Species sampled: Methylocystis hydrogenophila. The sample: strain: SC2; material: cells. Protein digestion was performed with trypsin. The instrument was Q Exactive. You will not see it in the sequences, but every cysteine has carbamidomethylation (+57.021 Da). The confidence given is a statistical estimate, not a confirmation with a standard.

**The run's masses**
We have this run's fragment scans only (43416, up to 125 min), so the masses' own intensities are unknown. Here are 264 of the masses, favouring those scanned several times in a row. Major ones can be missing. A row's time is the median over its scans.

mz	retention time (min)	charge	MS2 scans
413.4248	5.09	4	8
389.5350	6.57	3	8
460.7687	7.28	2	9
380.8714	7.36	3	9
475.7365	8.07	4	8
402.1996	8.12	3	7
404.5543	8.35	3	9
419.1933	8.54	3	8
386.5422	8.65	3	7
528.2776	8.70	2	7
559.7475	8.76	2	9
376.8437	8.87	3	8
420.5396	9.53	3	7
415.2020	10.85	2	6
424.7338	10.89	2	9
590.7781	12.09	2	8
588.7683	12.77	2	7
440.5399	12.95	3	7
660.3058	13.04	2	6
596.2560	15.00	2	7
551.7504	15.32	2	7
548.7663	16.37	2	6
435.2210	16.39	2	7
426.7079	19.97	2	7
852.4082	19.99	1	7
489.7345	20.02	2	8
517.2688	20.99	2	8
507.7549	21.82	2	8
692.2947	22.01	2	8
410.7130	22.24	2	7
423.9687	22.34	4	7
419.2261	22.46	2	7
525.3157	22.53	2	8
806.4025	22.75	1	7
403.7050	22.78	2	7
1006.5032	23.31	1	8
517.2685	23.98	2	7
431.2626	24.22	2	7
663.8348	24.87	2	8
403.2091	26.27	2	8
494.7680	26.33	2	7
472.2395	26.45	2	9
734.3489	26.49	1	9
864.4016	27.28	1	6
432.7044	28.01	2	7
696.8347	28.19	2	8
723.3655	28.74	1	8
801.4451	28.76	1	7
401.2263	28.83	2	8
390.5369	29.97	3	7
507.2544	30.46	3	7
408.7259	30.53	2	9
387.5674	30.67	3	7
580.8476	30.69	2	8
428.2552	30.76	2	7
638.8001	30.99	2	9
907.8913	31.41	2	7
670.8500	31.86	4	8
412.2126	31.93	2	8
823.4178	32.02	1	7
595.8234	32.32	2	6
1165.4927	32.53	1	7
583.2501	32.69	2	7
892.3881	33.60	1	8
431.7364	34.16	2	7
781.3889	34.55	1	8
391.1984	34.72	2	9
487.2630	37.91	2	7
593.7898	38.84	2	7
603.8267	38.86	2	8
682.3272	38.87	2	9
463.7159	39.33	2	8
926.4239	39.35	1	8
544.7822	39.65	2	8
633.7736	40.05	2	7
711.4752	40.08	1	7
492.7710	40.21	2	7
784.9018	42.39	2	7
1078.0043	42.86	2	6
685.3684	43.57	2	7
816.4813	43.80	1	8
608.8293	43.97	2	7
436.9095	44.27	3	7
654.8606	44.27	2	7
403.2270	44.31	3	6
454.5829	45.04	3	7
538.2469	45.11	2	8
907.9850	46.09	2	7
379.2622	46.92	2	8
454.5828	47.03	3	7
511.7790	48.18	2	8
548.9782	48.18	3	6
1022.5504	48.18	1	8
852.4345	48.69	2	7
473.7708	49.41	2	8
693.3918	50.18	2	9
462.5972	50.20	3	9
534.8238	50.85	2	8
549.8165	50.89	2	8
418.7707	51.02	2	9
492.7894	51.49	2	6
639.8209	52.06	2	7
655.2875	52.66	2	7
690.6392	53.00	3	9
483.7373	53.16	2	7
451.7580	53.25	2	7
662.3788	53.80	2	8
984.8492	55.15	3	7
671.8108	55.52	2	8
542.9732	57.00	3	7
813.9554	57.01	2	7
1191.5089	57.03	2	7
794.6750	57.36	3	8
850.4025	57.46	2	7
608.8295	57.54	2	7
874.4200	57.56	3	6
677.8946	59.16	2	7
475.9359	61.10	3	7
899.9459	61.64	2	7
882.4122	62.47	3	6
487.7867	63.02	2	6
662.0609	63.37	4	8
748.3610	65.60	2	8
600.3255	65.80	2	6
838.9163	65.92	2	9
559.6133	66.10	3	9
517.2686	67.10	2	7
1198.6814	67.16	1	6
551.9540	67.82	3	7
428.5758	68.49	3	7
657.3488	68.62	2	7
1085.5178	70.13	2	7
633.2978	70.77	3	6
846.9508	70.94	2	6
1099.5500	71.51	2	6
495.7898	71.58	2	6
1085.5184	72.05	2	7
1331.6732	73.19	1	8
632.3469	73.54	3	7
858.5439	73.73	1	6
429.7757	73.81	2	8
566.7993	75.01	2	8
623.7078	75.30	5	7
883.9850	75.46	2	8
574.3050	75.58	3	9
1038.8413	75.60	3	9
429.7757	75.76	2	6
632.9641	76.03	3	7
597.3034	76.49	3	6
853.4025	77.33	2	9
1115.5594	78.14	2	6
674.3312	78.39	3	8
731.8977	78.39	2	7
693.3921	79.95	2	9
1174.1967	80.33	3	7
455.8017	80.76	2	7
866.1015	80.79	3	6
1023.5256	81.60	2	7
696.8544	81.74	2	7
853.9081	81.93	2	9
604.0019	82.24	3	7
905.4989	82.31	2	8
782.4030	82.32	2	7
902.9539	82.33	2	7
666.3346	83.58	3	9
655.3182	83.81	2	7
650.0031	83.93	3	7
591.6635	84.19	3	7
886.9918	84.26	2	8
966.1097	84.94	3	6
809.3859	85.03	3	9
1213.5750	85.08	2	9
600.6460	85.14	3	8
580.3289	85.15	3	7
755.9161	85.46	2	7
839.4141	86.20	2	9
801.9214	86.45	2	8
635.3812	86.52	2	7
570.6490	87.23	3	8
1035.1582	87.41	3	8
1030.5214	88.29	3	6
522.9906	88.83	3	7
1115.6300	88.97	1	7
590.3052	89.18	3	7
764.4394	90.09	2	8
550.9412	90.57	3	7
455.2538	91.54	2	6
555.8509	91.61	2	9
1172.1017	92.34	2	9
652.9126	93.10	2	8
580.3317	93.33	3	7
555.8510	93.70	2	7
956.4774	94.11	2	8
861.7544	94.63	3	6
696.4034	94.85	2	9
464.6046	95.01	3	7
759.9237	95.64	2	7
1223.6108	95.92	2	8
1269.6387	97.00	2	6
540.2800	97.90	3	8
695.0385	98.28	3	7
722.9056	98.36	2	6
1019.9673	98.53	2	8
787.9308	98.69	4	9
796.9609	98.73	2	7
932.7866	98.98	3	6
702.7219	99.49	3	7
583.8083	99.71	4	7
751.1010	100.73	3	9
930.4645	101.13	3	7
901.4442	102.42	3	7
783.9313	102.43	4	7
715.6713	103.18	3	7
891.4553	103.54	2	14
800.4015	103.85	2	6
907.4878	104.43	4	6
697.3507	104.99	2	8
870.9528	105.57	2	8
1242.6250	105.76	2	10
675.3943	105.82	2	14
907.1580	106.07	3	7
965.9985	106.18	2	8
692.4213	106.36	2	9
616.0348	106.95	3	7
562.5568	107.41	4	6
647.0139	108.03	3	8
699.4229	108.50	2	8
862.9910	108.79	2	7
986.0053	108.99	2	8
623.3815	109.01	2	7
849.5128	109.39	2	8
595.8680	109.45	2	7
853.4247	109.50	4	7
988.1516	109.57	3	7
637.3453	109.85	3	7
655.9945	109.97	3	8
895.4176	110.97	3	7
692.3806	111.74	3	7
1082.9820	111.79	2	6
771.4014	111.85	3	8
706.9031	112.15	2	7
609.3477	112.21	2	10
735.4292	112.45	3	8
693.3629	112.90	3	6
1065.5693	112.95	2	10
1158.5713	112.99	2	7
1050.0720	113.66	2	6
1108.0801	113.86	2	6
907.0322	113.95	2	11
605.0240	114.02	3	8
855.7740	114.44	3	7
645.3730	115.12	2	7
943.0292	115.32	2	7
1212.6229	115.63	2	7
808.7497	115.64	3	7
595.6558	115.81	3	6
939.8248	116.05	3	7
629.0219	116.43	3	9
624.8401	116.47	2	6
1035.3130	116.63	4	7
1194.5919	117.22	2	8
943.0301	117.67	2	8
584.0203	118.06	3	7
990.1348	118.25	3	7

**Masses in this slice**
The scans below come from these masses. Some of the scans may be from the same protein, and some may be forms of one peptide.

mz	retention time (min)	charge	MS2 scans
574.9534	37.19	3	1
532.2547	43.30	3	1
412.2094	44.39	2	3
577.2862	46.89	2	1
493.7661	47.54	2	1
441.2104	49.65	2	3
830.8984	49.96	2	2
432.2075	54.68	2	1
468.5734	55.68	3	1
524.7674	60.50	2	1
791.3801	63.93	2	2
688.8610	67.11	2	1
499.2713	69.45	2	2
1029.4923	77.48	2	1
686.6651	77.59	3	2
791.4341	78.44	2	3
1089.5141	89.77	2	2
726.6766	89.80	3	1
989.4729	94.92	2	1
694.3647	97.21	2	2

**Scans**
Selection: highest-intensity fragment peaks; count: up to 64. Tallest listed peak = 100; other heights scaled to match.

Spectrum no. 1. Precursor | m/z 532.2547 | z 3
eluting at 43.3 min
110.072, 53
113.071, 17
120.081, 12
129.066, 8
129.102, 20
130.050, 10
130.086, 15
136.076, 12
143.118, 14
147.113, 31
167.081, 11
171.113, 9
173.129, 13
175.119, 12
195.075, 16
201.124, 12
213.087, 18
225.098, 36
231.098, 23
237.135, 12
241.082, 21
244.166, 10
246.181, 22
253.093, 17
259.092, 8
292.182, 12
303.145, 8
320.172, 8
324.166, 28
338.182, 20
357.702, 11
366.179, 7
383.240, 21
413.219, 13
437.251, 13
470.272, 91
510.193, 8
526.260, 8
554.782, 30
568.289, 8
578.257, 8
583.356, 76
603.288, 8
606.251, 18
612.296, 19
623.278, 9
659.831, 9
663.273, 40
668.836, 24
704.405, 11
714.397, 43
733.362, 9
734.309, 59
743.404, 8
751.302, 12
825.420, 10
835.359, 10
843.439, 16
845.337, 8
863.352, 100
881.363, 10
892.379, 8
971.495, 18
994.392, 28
First choice: EELDHGAEMLSHVK
How sure: firm
Protein: Serine/threonine protein phosphatase (EHO51_08630, A0A3G8M474, Methylocystis rosea)
Ion assignments: y1 +K = 147.113; y2 +V = 246.181; y3 +H = 383.240; y4 +S = 470.272; y5 +L = 583.356; y5^2 = 292.182; y6 +M = 714.397; y6^2 = 357.702; y7 +E = 843.439; y9 +GA = 971.495; y10^2 +H = 554.782; y11^2 +D = 612.296; y12^2 +L = 668.836; y13^2 +E = 733.362; b2 +EE = 259.092; b8 = 881.363; y1-H2O = 129.102; y1-NH3 = 130.086; y7-H2O^2 = 413.219; y11-H2O^2 = 603.288; y12-H2O^2 = 659.831; b2-H2O = 241.082; b5-H2O = 606.251; b6-H2O = 663.273; b7-H2O = 734.309; b8-H2O = 863.352; b9-H2O = 994.392; a2 = 231.098; int(GA) = 129.066; int(LS-CO) = 173.129; int(LS) = 201.124; int(SH) = 225.098; int(HV) = 237.135; int(DH) = 253.093; int(LSH-H2O) = 320.172; int(SHV) = 324.166; int(LSH) = 338.182; int(LDH) = 366.179; int(LSHV) = 437.251; imm H = 110.072

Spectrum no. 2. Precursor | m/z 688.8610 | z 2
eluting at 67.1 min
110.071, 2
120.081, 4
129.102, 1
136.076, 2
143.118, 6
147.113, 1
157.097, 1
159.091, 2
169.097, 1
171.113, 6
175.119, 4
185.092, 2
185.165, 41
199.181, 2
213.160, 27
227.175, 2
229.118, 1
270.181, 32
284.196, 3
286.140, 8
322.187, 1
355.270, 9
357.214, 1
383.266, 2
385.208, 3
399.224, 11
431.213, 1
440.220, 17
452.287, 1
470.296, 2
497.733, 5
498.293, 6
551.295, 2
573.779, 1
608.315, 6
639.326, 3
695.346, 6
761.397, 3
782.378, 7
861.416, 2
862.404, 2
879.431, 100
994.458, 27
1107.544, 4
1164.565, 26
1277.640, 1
First choice: unidentified

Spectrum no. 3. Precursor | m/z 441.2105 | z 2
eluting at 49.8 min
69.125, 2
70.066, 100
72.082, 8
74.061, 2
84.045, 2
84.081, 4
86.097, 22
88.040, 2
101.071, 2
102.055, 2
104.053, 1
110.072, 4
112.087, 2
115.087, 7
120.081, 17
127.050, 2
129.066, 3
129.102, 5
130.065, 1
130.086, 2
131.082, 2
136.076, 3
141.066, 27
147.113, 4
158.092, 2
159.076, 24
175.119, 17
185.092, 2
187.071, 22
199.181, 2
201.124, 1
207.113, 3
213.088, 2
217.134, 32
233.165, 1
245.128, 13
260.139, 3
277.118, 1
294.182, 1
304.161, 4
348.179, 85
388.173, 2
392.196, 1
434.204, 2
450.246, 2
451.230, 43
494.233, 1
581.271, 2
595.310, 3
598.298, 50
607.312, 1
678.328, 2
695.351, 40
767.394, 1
First choice: ADPFFER
How sure: firm
Protein: Serine/threonine protein phosphatase (EHO51_08630, A0A3G8M474, Methylocystis rosea)
Ion assignments: y1 +R = 175.119; y2 +E = 304.161; y3 +F = 451.230; y4 +F = 598.298; y5 +P = 695.351; y5^2 = 348.179; b2 +AD = 187.071; y1-NH3 = 158.092; y3-NH3 = 434.204; y4-NH3 = 581.271; y5-NH3 = 678.328; a2 = 159.076; int(DP-CO) = 185.092; int(DP) = 213.088; int(PF-CO) = 217.134; int(PF) = 245.128; int(FE) = 277.118; int(PFF) = 392.196; imm P = 70.066; imm E-H2O = 84.045; imm D = 88.040; imm E = 102.055; imm R-NH3 = 112.087; imm F = 120.081

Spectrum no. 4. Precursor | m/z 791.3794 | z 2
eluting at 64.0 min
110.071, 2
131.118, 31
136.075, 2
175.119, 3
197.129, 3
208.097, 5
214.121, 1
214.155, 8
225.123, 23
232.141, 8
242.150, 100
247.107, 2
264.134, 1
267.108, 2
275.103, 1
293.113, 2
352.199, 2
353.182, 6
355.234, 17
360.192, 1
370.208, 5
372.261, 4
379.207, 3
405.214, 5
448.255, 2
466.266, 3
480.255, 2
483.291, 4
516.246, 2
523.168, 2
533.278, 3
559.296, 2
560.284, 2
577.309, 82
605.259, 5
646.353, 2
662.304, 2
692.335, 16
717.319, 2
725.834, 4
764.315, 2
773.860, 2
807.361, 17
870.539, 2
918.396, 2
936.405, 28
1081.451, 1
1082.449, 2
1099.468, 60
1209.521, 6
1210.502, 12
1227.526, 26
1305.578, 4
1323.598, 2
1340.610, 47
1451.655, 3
First choice: LQLQYEDDPTFGR
How sure: firm
Protein: 2Fe-2S iron-sulfur cluster binding domain-containing protein (F7D13_15990, A0ABX6EQ93, Methylocystis rosea)
Ion assignments: y1 +R = 175.119; y2 +G = 232.141; y3 +F = 379.207; y4 +T = 480.255; y5 +P = 577.309; y6 +D = 692.335; y7 +D = 807.361; y8 +E = 936.405; y9 +Y = 1099.468; y10 +Q = 1227.526; y11 +L = 1340.610; b2 +LQ = 242.150; b3 +L = 355.234; b4 +Q = 483.291; b5 +Y = 646.353; y5-H2O = 559.296; y5-NH3 = 560.284; y8-H2O = 918.396; y9-H2O = 1081.451; y9-NH3 = 1082.449; y10-H2O = 1209.521; y10-NH3 = 1210.502; y10-H2O^2 = 605.259; y12-NH3 = 1451.655; y12-H2O^2 = 725.834; b2-NH3 = 225.123; b4-NH3 = 466.266; a2 = 214.155; int(YE-H2O) = 275.103; int(YE) = 293.113; int(QLQ) = 370.208; int(LQY) = 405.214; int(YEDD) = 523.168; imm Y = 136.075

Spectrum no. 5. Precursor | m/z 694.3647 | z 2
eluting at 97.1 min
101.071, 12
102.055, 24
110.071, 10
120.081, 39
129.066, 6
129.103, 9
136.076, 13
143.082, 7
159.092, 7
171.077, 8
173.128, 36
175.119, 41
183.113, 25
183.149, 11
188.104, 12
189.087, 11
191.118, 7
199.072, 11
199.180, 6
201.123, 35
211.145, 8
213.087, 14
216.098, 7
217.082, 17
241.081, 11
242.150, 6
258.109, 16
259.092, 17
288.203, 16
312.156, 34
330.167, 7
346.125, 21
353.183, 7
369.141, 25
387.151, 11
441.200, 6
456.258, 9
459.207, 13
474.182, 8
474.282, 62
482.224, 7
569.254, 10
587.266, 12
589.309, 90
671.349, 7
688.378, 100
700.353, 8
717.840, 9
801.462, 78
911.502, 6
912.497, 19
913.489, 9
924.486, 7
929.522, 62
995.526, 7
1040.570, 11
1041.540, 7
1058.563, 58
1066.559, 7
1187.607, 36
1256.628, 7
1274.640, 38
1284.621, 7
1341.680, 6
First choice: LSEEQLVDWLR
How sure: firm
Protein: DNA-protecting protein DprA (dprA, A0ABX6EKI3, Methylocystis rosea)
Ion assignments: y1 +R = 175.119; y2 +L = 288.203; y3 +W = 474.282; y4 +D = 589.309; y5 +V = 688.378; y6 +L = 801.462; y7 +Q = 929.522; y8 +E = 1058.563; y9 +E = 1187.607; y10 +S = 1274.640; b2 +LS = 201.123; b3 +E = 330.167; b4 +E = 459.207; b5 +Q = 587.266; b6 +L = 700.353; y5-NH3 = 671.349; y7-H2O = 911.502; y7-NH3 = 912.497; y7-H2O^2 = 456.258; y8-NH3 = 1041.540; y10-H2O = 1256.628; b2-H2O = 183.113; b3-H2O = 312.156; b4-H2O = 441.200; b5-H2O = 569.254; a2 = 173.128; int(SE-CO) = 189.087; int(SE-H2O) = 199.072; int(SE) = 217.082; int(EE-H2O) = 241.081; int(QL) = 242.150; int(EQ) = 258.109; int(EE) = 259.092; int(SEE) = 346.125; int(EEQ-H2O) = 369.141; int(EEQ) = 387.151; int(SEEQ) = 474.182; imm Q = 101.071; imm E = 102.055; imm W = 159.092

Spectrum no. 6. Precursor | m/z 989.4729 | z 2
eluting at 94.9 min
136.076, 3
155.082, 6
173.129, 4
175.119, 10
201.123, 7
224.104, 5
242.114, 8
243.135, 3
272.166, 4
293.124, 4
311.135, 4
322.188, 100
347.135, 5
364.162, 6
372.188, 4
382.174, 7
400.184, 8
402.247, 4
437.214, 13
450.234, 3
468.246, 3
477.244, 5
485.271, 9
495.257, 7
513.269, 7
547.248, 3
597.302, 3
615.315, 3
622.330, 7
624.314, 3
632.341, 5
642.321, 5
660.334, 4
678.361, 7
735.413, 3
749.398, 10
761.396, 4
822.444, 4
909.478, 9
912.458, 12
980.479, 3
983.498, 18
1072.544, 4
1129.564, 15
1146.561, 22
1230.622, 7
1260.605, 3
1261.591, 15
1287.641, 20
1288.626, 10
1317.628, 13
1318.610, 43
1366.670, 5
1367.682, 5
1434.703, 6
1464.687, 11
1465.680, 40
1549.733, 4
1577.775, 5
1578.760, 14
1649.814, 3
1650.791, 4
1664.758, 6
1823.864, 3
First choice: LSLDDFGTGYSSLGYLNR
How sure: good
Protein: EAL domain-containing protein (EHO51_03770, A0A3G8M2M6, Methylocystis rosea)
Ion assignments: y1 +R = 175.119; y3 +LN = 402.247; y5 +GY = 622.330; y6 +L = 735.413; y7 +S = 822.444; y8 +S = 909.478; y9 +Y = 1072.544; y10 +G = 1129.564; y11 +T = 1230.622; y12 +G = 1287.641; y13 +F = 1434.703; y14 +D = 1549.733; y15 +D = 1664.758; b2 +LS = 201.123; a2 = 173.129; parent-H2O^2 = 980.479; imm Y = 136.076

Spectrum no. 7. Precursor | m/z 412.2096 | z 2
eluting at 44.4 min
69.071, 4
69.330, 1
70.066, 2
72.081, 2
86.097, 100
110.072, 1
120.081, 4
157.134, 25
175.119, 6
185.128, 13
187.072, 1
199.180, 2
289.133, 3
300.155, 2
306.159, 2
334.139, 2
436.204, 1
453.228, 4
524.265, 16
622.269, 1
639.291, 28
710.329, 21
First choice: LAMGFER
How sure: tentative
Protein: DNA 3'-5' helicase (LMG27198_14810, A0A9W6GT09, Methylocystis echinoides), if the peptide is right
Ion assignments: y1 +R = 175.119; y5 = 639.291; y6 +A = 710.329; b2 +LA = 185.128; y5-NH3 = 622.269; a2 = 157.134; int(GFE) = 334.139; imm L/I = 86.097; imm F = 120.081

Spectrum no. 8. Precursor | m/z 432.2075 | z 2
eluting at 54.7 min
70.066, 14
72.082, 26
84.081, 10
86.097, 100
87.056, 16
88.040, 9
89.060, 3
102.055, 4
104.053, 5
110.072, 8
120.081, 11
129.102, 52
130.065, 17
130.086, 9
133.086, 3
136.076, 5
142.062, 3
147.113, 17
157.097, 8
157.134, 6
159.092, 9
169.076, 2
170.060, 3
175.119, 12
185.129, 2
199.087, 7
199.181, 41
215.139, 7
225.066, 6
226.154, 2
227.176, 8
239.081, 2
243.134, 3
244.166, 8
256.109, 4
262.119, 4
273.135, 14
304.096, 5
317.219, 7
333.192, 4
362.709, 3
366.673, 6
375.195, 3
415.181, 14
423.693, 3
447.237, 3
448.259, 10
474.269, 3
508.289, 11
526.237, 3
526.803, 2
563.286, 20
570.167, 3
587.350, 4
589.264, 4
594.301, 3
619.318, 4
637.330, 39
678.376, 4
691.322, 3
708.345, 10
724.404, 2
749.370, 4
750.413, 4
First choice: NWDMGLK
How sure: firm
Protein: Serine/threonine protein phosphatase (EHO51_08630, A0A3G8M474, Methylocystis rosea)
Ion assignments: y1 +K = 147.113; y3 +GL = 317.219; y4 +M = 448.259; y5 +D = 563.286; y6 +W = 749.370; y1-H2O = 129.102; y1-NH3 = 130.086; y6-NH3^2 = 366.673; a1 = 87.056; a2 = 273.135; parent-NH3^2 = 423.693; int(DMG) = 304.096; imm K-NH3 = 84.081; imm L/I = 86.097; imm D = 88.040; imm M = 104.053; imm W = 159.092

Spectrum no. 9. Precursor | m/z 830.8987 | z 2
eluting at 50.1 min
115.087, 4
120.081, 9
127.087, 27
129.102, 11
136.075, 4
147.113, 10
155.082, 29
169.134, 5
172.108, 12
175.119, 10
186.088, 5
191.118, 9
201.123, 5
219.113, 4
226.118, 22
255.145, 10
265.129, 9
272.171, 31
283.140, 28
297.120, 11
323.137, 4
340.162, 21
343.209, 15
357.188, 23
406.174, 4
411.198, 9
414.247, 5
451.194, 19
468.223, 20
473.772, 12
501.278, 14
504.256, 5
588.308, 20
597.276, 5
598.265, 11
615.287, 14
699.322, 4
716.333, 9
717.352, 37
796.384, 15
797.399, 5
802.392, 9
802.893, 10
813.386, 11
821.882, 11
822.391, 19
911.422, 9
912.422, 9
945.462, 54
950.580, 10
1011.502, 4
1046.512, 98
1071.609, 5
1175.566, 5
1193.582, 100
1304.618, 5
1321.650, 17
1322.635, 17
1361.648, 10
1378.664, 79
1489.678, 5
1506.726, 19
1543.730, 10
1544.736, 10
First choice: GPQGQFTLDESSAAPR
How sure: firm
Protein: 2Fe-2S iron-sulfur cluster binding domain-containing protein (F7D13_15990, A0ABX6EQ93, Methylocystis rosea)
Ion assignments: y1 +R = 175.119; y2 +P = 272.171; y3 +A = 343.209; y4 +A = 414.247; y5 +S = 501.278; y6 +S = 588.308; y7 +E = 717.352; y9 +LD = 945.462; y10 +T = 1046.512; y11 +F = 1193.582; y12 +Q = 1321.650; y13 +G = 1378.664; y14 +Q = 1506.726; y15^2 +P = 802.392; b2 +GP = 155.082; b3 +Q = 283.140; b4 +G = 340.162; b5 +Q = 468.223; b6 +F = 615.287; b7 +T = 716.333; y11-H2O = 1175.566; y12-NH3 = 1304.618; y13-NH3 = 1361.648; b3-H2O = 265.129; b4-NH3 = 323.137; b5-NH3 = 451.194; b6-H2O = 597.276; b6-NH3 = 598.265; a2 = 127.087; a3 = 255.145; parent-NH3^2 = 822.391; int(QG) = 186.088; int(PQ) = 226.118; int(PQGQ) = 411.198; imm F = 120.081; y15^2 M+1 = 802.893

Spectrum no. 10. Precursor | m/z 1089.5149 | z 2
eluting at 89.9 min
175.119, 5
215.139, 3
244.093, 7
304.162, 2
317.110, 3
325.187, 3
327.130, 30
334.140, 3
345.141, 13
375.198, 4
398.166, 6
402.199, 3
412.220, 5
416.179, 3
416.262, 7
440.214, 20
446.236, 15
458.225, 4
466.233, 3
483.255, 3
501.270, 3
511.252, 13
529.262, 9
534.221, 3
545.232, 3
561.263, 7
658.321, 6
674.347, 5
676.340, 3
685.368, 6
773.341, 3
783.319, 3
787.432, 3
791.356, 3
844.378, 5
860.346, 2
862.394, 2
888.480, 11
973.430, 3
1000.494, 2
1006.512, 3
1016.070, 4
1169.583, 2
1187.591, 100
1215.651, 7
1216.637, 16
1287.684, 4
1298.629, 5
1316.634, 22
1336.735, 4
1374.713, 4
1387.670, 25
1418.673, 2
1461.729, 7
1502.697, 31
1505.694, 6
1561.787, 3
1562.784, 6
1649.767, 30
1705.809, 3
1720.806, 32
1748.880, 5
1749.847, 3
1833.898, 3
First choice: DGATIAFDAEPSDTLLDAAER
How sure: firm
Protein: 2Fe-2S iron-sulfur cluster binding domain-containing protein (F7D13_15990, A0ABX6EQ93, Methylocystis rosea)
Ion assignments: y1 +R = 175.119; y2 +E = 304.162; y3 +A = 375.198; y4 +A = 446.236; y5 +D = 561.263; y6 +L = 674.347; y7 +L = 787.432; y8 +T = 888.480; y11 +PSD = 1187.591; y12 +E = 1316.634; y13 +A = 1387.670; y14 +D = 1502.697; y15 +F = 1649.767; y16 +A = 1720.806; y17 +I = 1833.898; b3 +DGA = 244.093; b4 +T = 345.141; b5 +I = 458.225; b6 +A = 529.262; b8 +FD = 791.356; b9 +A = 862.394; y11-H2O = 1169.583; y12-H2O = 1298.629; b4-H2O = 327.130; b5-H2O = 440.214; b6-H2O = 511.252; b7-H2O = 658.321; b8-H2O = 773.341; b9-H2O = 844.378; b10-H2O = 973.430; a6 = 501.270; int(TI) = 215.139; int(AFD) = 334.140

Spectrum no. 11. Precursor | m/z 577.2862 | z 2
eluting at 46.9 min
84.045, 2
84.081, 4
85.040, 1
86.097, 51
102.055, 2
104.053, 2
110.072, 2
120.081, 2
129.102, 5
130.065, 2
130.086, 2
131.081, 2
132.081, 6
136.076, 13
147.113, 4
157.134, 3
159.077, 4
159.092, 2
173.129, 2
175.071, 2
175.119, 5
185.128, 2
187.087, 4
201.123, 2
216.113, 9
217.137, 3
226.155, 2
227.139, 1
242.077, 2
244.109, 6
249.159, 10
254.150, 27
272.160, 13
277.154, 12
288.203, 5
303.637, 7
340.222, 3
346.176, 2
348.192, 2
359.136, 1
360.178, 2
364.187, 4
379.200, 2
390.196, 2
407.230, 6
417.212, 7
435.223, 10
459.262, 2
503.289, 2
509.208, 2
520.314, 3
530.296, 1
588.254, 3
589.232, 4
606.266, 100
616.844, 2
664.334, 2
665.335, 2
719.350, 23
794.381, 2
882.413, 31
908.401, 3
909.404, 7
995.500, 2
First choice: ASIYLPSSCR
How sure: firm
Protein: 2Fe-2S iron-sulfur cluster binding domain-containing protein (F7D13_15990, A0ABX6EQ93, Methylocystis rosea)
Ion assignments: y1 +R = 175.119; y4 +SSC = 509.208; y5 +P = 606.266; y5^2 = 303.637; y6 +L = 719.350; y6^2 = 360.178; y7 +Y = 882.413; y8 +I = 995.500; b2 +AS = 159.077; b3 +I = 272.160; b4 +Y = 435.223; y5-H2O = 588.254; b3-H2O = 254.150; b4-H2O = 417.212; b5-H2O = 530.296; a2 = 131.081; a4 = 407.230; int(SI-CO) = 173.129; int(SS) = 175.071; int(SI) = 201.123; int(IY-CO) = 249.159; int(IY) = 277.154; int(SIY-H2O) = 346.176; int(SIY) = 364.187; imm L/I = 86.097; imm Y = 136.076
Probably mixed in: GWDEGVETMK [z=2] - y1 = 147.113; b2 = 244.109; b3 = 359.136; y3 = 379.200; y6 = 664.334; y8 = 908.401

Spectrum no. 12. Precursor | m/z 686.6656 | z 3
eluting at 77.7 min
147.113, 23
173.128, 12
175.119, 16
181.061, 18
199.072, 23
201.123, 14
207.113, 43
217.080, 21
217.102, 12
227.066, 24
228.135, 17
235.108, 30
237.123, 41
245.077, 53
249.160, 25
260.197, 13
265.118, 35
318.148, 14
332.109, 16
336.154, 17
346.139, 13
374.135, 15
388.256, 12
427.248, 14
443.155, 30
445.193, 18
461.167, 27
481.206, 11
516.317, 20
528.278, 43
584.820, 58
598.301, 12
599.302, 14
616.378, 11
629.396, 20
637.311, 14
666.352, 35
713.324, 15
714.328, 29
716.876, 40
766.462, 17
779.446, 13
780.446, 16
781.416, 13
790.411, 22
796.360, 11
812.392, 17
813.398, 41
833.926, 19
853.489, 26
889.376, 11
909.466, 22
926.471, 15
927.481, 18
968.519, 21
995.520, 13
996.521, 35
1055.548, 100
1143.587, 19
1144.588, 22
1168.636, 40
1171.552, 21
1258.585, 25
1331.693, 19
First choice: EDFSFTYISDSHIQQIK
How sure: firm
Protein: Serine/threonine protein phosphatase (EHO51_08630, A0A3G8M474, Methylocystis rosea)
Ion assignments: y1 +K = 147.113; y2 +I = 260.197; y3 +Q = 388.256; y4 +Q = 516.317; y5 +I = 629.396; y6 +H = 766.462; y7 +S = 853.489; y7^2 = 427.248; y8 +D = 968.519; y9 +S = 1055.548; y9^2 = 528.278; y10 +I = 1168.636; y10^2 = 584.820; y11 +Y = 1331.693; y11^2 = 666.352; y12^2 +T = 716.876; y13^2 +F = 790.411; y14^2 +S = 833.926; b2 +ED = 245.077; b2-H2O = 227.066; b3-H2O = 374.135; b4-H2O = 461.167; a2 = 217.080; int(FS-CO) = 207.113; int(FS) = 235.108; int(TY-CO) = 237.123; int(TY) = 265.118; int(SFT) = 336.154
Probably mixed in: ISDEIVDEFFR [z=2] - y1 = 175.119; b2 = 201.123; b4 = 445.193; y4 = 598.301; y5 = 713.324; y6 = 812.392

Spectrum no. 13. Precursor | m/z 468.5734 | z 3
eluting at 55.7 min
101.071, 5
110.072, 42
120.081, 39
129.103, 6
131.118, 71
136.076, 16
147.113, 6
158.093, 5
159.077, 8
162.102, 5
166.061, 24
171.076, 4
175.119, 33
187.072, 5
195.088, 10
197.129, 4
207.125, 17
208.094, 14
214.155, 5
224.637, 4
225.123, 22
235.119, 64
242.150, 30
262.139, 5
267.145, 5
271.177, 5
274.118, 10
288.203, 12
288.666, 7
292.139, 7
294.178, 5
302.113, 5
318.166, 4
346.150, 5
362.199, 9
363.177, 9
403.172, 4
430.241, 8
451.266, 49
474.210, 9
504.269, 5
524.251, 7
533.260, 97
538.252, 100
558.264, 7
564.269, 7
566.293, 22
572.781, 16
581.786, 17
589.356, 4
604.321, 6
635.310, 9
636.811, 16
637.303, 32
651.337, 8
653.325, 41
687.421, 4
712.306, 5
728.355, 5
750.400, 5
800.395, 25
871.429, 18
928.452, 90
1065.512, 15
First choice: LQPHGAFSDYLR
How sure: firm
Protein: a variant or close relative of 2Fe-2S iron-sulfur cluster binding domain-containing protein (F7D13_15990, A0ABX6EQ93, Methylocystis rosea)
Ion assignments: y1 +R = 175.119; y2 +L = 288.203; y3 +Y = 451.266; y4 +D = 566.293; y5 +S = 653.325; y6 +F = 800.395; y7 +A = 871.429; y8 +G = 928.452; y9 +H = 1065.512; y9^2 = 533.260; y10^2 +P = 581.786; b2 +LQ = 242.150; b5^2 +PHG = 267.145; b6 +A = 604.321; y1-NH3 = 158.093; y2-NH3 = 271.177; y5-H2O = 635.310; y9-H2O^2 = 524.251; y10-H2O^2 = 572.781; y11-H2O^2 = 636.811; y11-NH3^2 = 637.303; b2-NH3 = 225.123; a2 = 214.155; int(HG) = 195.088; int(PH-CO) = 207.125; int(PH) = 235.119; int(PHG) = 292.139; int(QPH) = 363.177; imm Q = 101.071; imm H = 110.072; imm F = 120.081; imm Y = 136.076

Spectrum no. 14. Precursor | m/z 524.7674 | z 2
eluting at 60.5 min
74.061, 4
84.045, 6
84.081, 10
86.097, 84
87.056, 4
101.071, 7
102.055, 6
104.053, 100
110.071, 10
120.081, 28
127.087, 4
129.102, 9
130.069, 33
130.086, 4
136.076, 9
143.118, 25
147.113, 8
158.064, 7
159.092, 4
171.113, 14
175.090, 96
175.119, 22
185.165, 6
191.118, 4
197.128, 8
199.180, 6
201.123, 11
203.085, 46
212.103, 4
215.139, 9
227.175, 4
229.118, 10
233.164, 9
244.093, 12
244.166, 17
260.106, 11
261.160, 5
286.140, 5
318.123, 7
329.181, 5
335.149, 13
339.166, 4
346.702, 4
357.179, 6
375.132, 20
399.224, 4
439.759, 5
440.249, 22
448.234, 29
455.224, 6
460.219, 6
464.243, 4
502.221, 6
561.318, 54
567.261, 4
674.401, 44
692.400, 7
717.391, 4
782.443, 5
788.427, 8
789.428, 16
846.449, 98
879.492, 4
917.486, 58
First choice: MAGDILLCR
How sure: firm
Protein: 2Fe-2S iron-sulfur cluster binding domain-containing protein (F7D13_15990, A0ABX6EQ93, Methylocystis rosea)
Ion assignments: y1 +R = 175.119; y2 +C = 335.149; y3 +L = 448.234; y4 +L = 561.318; y5 +I = 674.401; y6 +D = 789.428; y7 +G = 846.449; y8 +A = 917.486; b2 +MA = 203.085; b3 +G = 260.106; b4 +D = 375.132; y2-NH3 = 318.123; a2 = 175.090; int(IL-CO) = 199.180; int(DI-CO) = 201.123; int(IL) = 227.175; int(DI) = 229.118; int(AGD) = 244.093; int(GDI) = 286.140; int(AGDI) = 357.179; int(GDIL) = 399.224; imm L/I = 86.097; imm M = 104.053

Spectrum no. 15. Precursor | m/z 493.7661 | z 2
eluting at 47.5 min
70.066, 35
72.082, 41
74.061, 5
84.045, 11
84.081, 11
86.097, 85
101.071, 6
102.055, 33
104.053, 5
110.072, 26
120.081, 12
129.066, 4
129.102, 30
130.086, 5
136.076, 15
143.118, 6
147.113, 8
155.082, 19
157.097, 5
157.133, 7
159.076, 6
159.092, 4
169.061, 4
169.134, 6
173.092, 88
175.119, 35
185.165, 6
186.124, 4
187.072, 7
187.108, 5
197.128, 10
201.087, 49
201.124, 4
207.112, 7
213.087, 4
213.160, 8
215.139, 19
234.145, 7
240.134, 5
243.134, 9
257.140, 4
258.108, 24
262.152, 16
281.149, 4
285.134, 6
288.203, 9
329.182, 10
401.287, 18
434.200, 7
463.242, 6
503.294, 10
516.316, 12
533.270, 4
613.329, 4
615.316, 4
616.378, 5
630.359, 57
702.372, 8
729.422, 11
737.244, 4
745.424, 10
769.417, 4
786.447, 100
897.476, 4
First choice: AEGVNDLIR
How sure: firm
Protein: DNA-protecting protein DprA (dprA, A0ABX6EKI3, Methylocystis rosea)
Ion assignments: y1 +R = 175.119; y2 +I = 288.203; y3 +L = 401.287; y4 +D = 516.316; y5 +N = 630.359; y6 +V = 729.422; y7 +G = 786.447; b2 +AE = 201.087; b3 +G = 258.108; y5-NH3 = 613.329; y7-NH3 = 769.417; y8-H2O = 897.476; a2 = 173.092; int(GV-CO) = 129.102; int(GV) = 157.097; int(EG-CO) = 159.076; int(EG-H2O) = 169.061; int(EG) = 187.072; imm V = 72.082; imm E-H2O = 84.045; imm L/I = 86.097; imm E = 102.055

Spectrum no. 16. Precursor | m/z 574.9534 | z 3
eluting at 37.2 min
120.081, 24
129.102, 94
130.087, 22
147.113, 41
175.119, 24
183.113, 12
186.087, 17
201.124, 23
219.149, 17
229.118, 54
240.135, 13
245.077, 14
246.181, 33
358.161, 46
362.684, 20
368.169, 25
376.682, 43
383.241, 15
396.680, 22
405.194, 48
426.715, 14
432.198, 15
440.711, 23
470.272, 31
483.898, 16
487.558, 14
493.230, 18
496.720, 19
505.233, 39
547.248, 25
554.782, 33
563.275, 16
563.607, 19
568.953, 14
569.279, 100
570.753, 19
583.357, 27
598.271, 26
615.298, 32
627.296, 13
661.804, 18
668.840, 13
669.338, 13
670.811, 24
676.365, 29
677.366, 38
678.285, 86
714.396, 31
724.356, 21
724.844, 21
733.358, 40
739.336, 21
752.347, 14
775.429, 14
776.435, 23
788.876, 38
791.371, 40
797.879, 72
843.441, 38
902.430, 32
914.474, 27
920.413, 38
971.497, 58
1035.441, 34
Against scan 1, the neutral mass is about 128.10 Da heavier. Shared peaks include scan 1's y4, y5, y6, y7, y9, y10^2, y12^2 and y13^2.
First choice: KEELDHGAEMLSHVK
How sure: firm
Protein: Serine/threonine protein phosphatase (EHO51_08630, A0A3G8M474, Methylocystis rosea)
Ion assignments: y1 +K = 147.113; y2 +V = 246.181; y3 +H = 383.241; y4 +S = 470.272; y5 +L = 583.357; y6 +M = 714.396; y7 +E = 843.441; y8 +A = 914.474; y9 +G = 971.497; y10^2 +H = 554.782; y12^2 +LD = 668.840; y13^2 +E = 733.358; y14^2 +E = 797.879; b5 = 615.298; b6^2 +H = 376.682; b7^2 +G = 405.194; b8^2 +A = 440.711; b9^2 +E = 505.233; b10^2 +M = 570.753; b11^2 +L = 627.296; b12^2 +S = 670.811; b13^2 +H = 739.336; b14^2 +V = 788.876; y1-H2O = 129.102; y1-NH3 = 130.087; y13-H2O^2 = 724.356; y13-NH3^2 = 724.844; b2-H2O = 240.135; b5-NH3 = 598.271; b6-NH3^2 = 368.169; b7-H2O = 791.371; b7-NH3^2 = 396.680; b8-NH3^2 = 432.198; b9-NH3^2 = 496.720; b12-H2O^2 = 661.804; parent-H2O^3 = 568.953; parent-NH3^3 = 569.279; int(LS-H2O) = 183.113; int(LS) = 201.124; int(LD) = 229.118; int(ELD) = 358.161; y12^2 M+1 = 669.338

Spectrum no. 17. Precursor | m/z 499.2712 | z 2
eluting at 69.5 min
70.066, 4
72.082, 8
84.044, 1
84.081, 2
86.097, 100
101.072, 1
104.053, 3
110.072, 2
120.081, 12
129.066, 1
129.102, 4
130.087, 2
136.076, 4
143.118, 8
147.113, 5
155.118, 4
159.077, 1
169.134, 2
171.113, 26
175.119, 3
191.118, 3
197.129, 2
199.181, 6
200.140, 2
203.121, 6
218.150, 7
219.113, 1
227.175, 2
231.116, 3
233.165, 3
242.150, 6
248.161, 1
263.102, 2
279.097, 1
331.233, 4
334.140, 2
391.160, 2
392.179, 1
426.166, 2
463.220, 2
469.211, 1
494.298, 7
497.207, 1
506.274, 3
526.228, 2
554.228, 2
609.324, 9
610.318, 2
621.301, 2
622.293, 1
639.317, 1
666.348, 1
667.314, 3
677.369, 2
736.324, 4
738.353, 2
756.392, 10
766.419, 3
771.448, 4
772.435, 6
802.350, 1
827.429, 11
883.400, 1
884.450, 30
First choice: unidentified

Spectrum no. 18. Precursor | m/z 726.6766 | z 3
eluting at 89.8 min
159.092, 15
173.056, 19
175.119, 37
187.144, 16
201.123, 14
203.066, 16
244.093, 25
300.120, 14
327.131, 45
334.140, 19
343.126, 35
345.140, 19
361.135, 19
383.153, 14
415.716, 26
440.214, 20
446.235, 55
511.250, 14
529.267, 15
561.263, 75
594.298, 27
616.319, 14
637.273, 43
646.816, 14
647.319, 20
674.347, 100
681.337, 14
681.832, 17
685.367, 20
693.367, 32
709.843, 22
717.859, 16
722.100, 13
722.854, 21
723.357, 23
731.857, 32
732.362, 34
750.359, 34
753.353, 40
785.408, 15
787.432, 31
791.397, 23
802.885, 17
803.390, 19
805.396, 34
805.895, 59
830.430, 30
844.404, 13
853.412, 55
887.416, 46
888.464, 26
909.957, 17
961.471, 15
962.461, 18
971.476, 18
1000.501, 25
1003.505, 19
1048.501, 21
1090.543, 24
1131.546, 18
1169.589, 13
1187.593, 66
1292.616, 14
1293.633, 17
Same neutral mass as scan 10, in a different charge state and at about the same time. The peaks in common include that scan's b4, b6, y1, y4, y5, y6, y7 and y11.
First choice: DGATIAFDAEPSDTLLDAAER
How sure: firm
Protein: 2Fe-2S iron-sulfur cluster binding domain-containing protein (F7D13_15990, A0ABX6EQ93, Methylocystis rosea)
Ion assignments: y1 +R = 175.119; y4 +AAE = 446.235; y5 +D = 561.263; y6 +L = 674.347; y7 +L = 787.432; y9 +DT = 1003.505; y10 +S = 1090.543; y11 +P = 1187.593; y11^2 = 594.298; b2 +DG = 173.056; b3 +A = 244.093; b4 +T = 345.140; b6 +IA = 529.267; y11-H2O = 1169.589; b4-H2O = 327.131; b5-H2O = 440.214; b6-H2O = 511.250; int(PSD) = 300.120; int(AFD) = 334.140

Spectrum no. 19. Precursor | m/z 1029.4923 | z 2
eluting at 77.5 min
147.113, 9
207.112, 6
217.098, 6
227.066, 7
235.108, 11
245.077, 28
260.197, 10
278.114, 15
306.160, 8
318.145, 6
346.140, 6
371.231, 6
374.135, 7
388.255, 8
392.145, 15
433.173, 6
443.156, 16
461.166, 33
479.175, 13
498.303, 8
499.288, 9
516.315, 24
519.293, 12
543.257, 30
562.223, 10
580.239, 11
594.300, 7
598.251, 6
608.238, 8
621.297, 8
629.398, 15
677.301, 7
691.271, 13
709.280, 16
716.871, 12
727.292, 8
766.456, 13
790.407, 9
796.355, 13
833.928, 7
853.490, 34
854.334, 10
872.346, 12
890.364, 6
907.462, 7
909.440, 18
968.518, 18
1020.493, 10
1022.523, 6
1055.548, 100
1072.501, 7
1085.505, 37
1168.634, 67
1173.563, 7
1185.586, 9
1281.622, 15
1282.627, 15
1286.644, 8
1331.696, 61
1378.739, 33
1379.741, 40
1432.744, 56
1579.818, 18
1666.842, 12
The same neutral mass as scan 12, in a different charge state and at about the same time. Shared peaks include that scan's y7, y8, y9, y10, y11, y12^2, y13^2 and y14^2.
First choice: EDFSFTYISDSHIQQIK
How sure: firm
Protein: Serine/threonine protein phosphatase (EHO51_08630, A0A3G8M474, Methylocystis rosea)
Ion assignments: y1 +K = 147.113; y2 +I = 260.197; y3 +Q = 388.255; y4 +Q = 516.315; y5 +I = 629.398; y6 +H = 766.456; y7 +S = 853.490; y8 +D = 968.518; y9 +S = 1055.548; y10 +I = 1168.634; y11 +Y = 1331.696; y12 +T = 1432.744; y12^2 = 716.871; y13 +F = 1579.818; y13^2 = 790.407; y14 +S = 1666.842; y14^2 = 833.928; y15^2 +F = 907.462; b2 +ED = 245.077; b3 +F = 392.145; b4 +S = 479.175; b6 +FT = 727.292; b7 +Y = 890.364; y3-NH3 = 371.231; y4-H2O = 498.303; y4-NH3 = 499.288; b2-H2O = 227.066; b3-H2O = 374.135; b4-H2O = 461.166; b5-H2O = 608.238; b6-H2O = 709.280; b7-H2O = 872.346; parent-H2O^2 = 1020.493; int(FS-CO) = 207.112; int(FS-H2O) = 217.098; int(FS) = 235.108

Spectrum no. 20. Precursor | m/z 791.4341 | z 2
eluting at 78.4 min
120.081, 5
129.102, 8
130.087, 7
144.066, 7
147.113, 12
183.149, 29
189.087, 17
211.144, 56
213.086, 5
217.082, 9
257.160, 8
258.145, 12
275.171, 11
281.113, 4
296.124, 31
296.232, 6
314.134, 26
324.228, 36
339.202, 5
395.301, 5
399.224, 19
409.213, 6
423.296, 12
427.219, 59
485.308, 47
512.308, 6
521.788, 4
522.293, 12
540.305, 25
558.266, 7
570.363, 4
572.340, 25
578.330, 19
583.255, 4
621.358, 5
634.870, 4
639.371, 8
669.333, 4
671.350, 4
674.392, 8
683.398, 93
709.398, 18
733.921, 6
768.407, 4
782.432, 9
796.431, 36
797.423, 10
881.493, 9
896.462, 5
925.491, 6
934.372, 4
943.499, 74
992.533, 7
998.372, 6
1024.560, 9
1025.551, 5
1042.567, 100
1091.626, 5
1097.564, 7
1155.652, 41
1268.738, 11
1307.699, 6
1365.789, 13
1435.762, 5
First choice: DTPLIVFSHSPLQK
How sure: firm
Protein: Serine/threonine protein phosphatase (EHO51_08630, A0A3G8M474, Methylocystis rosea)
Ion assignments: y1 +K = 147.113; y2 +Q = 275.171; y4 +PL = 485.308; y5 +S = 572.340; y6 +H = 709.398; y7 +S = 796.431; y8 +F = 943.499; y9 +V = 1042.567; y9^2 = 521.788; y10 +I = 1155.652; y10^2 = 578.330; y11 +L = 1268.738; y11^2 = 634.870; y12 +P = 1365.789; y12^2 = 683.398; y13^2 +T = 733.921; b2 +DT = 217.082; b3 +P = 314.134; b4 +L = 427.219; b5 +I = 540.305; b6 +V = 639.371; b10 = 1097.564; b12 +PL = 1307.699; b13 +Q = 1435.762; y1-H2O = 129.102; y1-NH3 = 130.087; y2-H2O = 257.160; y2-NH3 = 258.145; y8-H2O = 925.491; y9-H2O = 1024.560; y9-NH3 = 1025.551; y12-H2O^2 = 674.392; b3-H2O = 296.124; b4-H2O = 409.213; b5-H2O = 522.293; b6-H2O = 621.358; a2 = 189.087; a4 = 399.224; a5 = 512.308; parent-H2O^2 = 782.432; int(PL-CO) = 183.149; int(PL) = 211.144; int(PLI) = 324.228; int(PLQ) = 339.202; int(PLIV) = 423.296; int(PLIVF) = 570.363; imm F = 120.081

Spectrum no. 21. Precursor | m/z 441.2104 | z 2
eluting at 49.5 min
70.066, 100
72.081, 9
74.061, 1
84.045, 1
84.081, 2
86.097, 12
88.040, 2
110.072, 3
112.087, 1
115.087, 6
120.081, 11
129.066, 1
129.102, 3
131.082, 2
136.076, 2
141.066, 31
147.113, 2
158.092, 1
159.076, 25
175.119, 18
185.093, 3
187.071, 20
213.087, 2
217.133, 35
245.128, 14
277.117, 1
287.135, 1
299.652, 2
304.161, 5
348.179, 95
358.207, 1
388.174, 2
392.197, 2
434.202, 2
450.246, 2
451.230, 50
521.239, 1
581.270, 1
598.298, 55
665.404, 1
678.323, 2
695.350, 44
The same precursor as scan 3 and at about the same time. The peaks in common include that scan's b2, y1, y2, y3, y4, y5 and y5^2.
First choice: ADPFFER
How sure: firm
Protein: Serine/threonine protein phosphatase (EHO51_08630, A0A3G8M474, Methylocystis rosea)
Ion assignments: y1 +R = 175.119; y2 +E = 304.161; y3 +F = 451.230; y4 +F = 598.298; y4^2 = 299.652; y5 +P = 695.350; y5^2 = 348.179; b2 +AD = 187.071; y1-NH3 = 158.092; y2-NH3 = 287.135; y3-NH3 = 434.202; y4-NH3 = 581.270; y5-NH3 = 678.323; a2 = 159.076; int(DP-CO) = 185.093; int(DP) = 213.087; int(PF-CO) = 217.133; int(PF) = 245.128; int(FE) = 277.117; int(PFF) = 392.197; int(PFFE) = 521.239; imm P = 70.066; imm E-H2O = 84.045; imm D = 88.040; imm R-NH3 = 112.087; imm F = 120.081

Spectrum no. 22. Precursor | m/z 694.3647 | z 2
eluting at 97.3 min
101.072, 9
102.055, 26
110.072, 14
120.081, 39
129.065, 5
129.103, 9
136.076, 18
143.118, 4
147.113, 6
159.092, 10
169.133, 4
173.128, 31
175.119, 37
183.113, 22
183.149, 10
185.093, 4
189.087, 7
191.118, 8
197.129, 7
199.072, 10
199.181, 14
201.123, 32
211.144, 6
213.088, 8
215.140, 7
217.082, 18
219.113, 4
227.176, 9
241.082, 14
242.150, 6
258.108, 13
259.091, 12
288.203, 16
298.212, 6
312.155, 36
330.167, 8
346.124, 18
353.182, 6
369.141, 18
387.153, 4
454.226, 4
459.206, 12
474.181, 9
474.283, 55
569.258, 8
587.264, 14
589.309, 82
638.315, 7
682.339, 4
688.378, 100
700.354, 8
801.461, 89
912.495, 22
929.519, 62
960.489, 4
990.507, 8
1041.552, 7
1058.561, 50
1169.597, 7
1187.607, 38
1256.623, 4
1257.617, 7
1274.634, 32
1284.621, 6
Same precursor as scan 5 and at about the same time. Shared peaks include scan 5's y3, y4, y5, y6, y7, y8, y9 and y10.
First choice: LSEEQLVDWLR
How sure: firm
Protein: DNA-protecting protein DprA (dprA, A0ABX6EKI3, Methylocystis rosea)
Ion assignments: y1 +R = 175.119; y2 +L = 288.203; y3 +W = 474.283; y4 +D = 589.309; y5 +V = 688.378; y6 +L = 801.461; y7 +Q = 929.519; y8 +E = 1058.561; y9 +E = 1187.607; y10 +S = 1274.634; b2 +LS = 201.123; b3 +E = 330.167; b4 +E = 459.206; b5 +Q = 587.264; b6 +L = 700.354; y7-NH3 = 912.495; y9-H2O = 1169.597; y10-H2O = 1256.623; y10-NH3 = 1257.617; b2-H2O = 183.113; b3-H2O = 312.155; b5-H2O = 569.258; b6-H2O = 682.339; a2 = 173.128; int(SE-CO) = 189.087; int(SE-H2O) = 199.072; int(SE) = 217.082; int(EE-H2O) = 241.082; int(QL) = 242.150; int(EQ) = 258.108; int(EE) = 259.091; int(SEE) = 346.124; int(EEQ-H2O) = 369.141; int(EEQ) = 387.153; int(SEEQ) = 474.181; imm Q = 101.072; imm E = 102.055; imm W = 159.092

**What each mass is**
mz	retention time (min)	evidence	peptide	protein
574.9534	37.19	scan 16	KEELDHGAEMLSHVK	Serine/threonine protein phosphatase (A0A3G8M474)
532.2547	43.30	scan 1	EELDHGAEMLSHVK	Serine/threonine protein phosphatase (A0A3G8M474)
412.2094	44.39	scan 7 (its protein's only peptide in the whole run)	LAMGFER (only a guess)	DNA 3'-5' helicase (A0A9W6GT09), if the peptide is right (rests on one peptide)
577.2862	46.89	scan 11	ASIYLPSSCR	2Fe-2S iron-sulfur cluster binding domain-containing protein (A0ABX6EQ93)
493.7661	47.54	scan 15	AEGVNDLIR	dprA
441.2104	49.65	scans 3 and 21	ADPFFER	Serine/threonine protein phosphatase (A0A3G8M474)
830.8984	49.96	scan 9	GPQGQFTLDESSAAPR	2Fe-2S iron-sulfur cluster binding domain-containing protein (A0ABX6EQ93)
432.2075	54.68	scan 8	NWDMGLK	Serine/threonine protein phosphatase (A0A3G8M474)
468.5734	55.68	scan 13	LQPHGAFSDYLR	a variant or close relative of 2Fe-2S iron-sulfur cluster binding domain-containing protein (A0ABX6EQ93)
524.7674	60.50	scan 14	MAGDILLCR	2Fe-2S iron-sulfur cluster binding domain-containing protein (A0ABX6EQ93)
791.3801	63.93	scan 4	LQLQYEDDPTFGR	2Fe-2S iron-sulfur cluster binding domain-containing protein (A0ABX6EQ93)
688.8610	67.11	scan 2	no label	-
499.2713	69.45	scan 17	no label	-
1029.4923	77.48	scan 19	EDFSFTYISDSHIQQIK	Serine/threonine protein phosphatase (A0A3G8M474)
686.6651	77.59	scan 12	EDFSFTYISDSHIQQIK	Serine/threonine protein phosphatase (A0A3G8M474)
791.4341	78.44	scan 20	DTPLIVFSHSPLQK	Serine/threonine protein phosphatase (A0A3G8M474)
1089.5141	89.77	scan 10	DGATIAFDAEPSDTLLDAAER	2Fe-2S iron-sulfur cluster binding domain-containing protein (A0ABX6EQ93)
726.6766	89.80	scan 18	DGATIAFDAEPSDTLLDAAER	2Fe-2S iron-sulfur cluster binding domain-containing protein (A0ABX6EQ93)
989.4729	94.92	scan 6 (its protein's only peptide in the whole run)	LSLDDFGTGYSSLGYLNR	EAL domain-containing protein (A0A3G8M2M6) (rests on one peptide)
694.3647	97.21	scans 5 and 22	LSEEQLVDWLR	dprA

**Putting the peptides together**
- Scans 1, 3, 8, 12, 16, 19, 20 and 21: 6 peptides of Serine/threonine protein phosphatase (EHO51_08630, A0A3G8M474, Methylocystis rosea). These scans cover residues 37-53, 60-66, 94-108, 204-217 and 295-301 of its 357 residues.
- Scans 4, 9, 10, 11, 13, 14 and 18: 6 peptides of 2Fe-2S iron-sulfur cluster binding domain-containing protein (F7D13_15990, A0ABX6EQ93, Methylocystis rosea) or of its close relatives.
- Scans 5, 15 and 22: 2 peptides of DNA-protecting protein DprA (dprA, A0ABX6EKI3, Methylocystis rosea). These scans cover residues 9-19 and 265-273 of its 426 residues.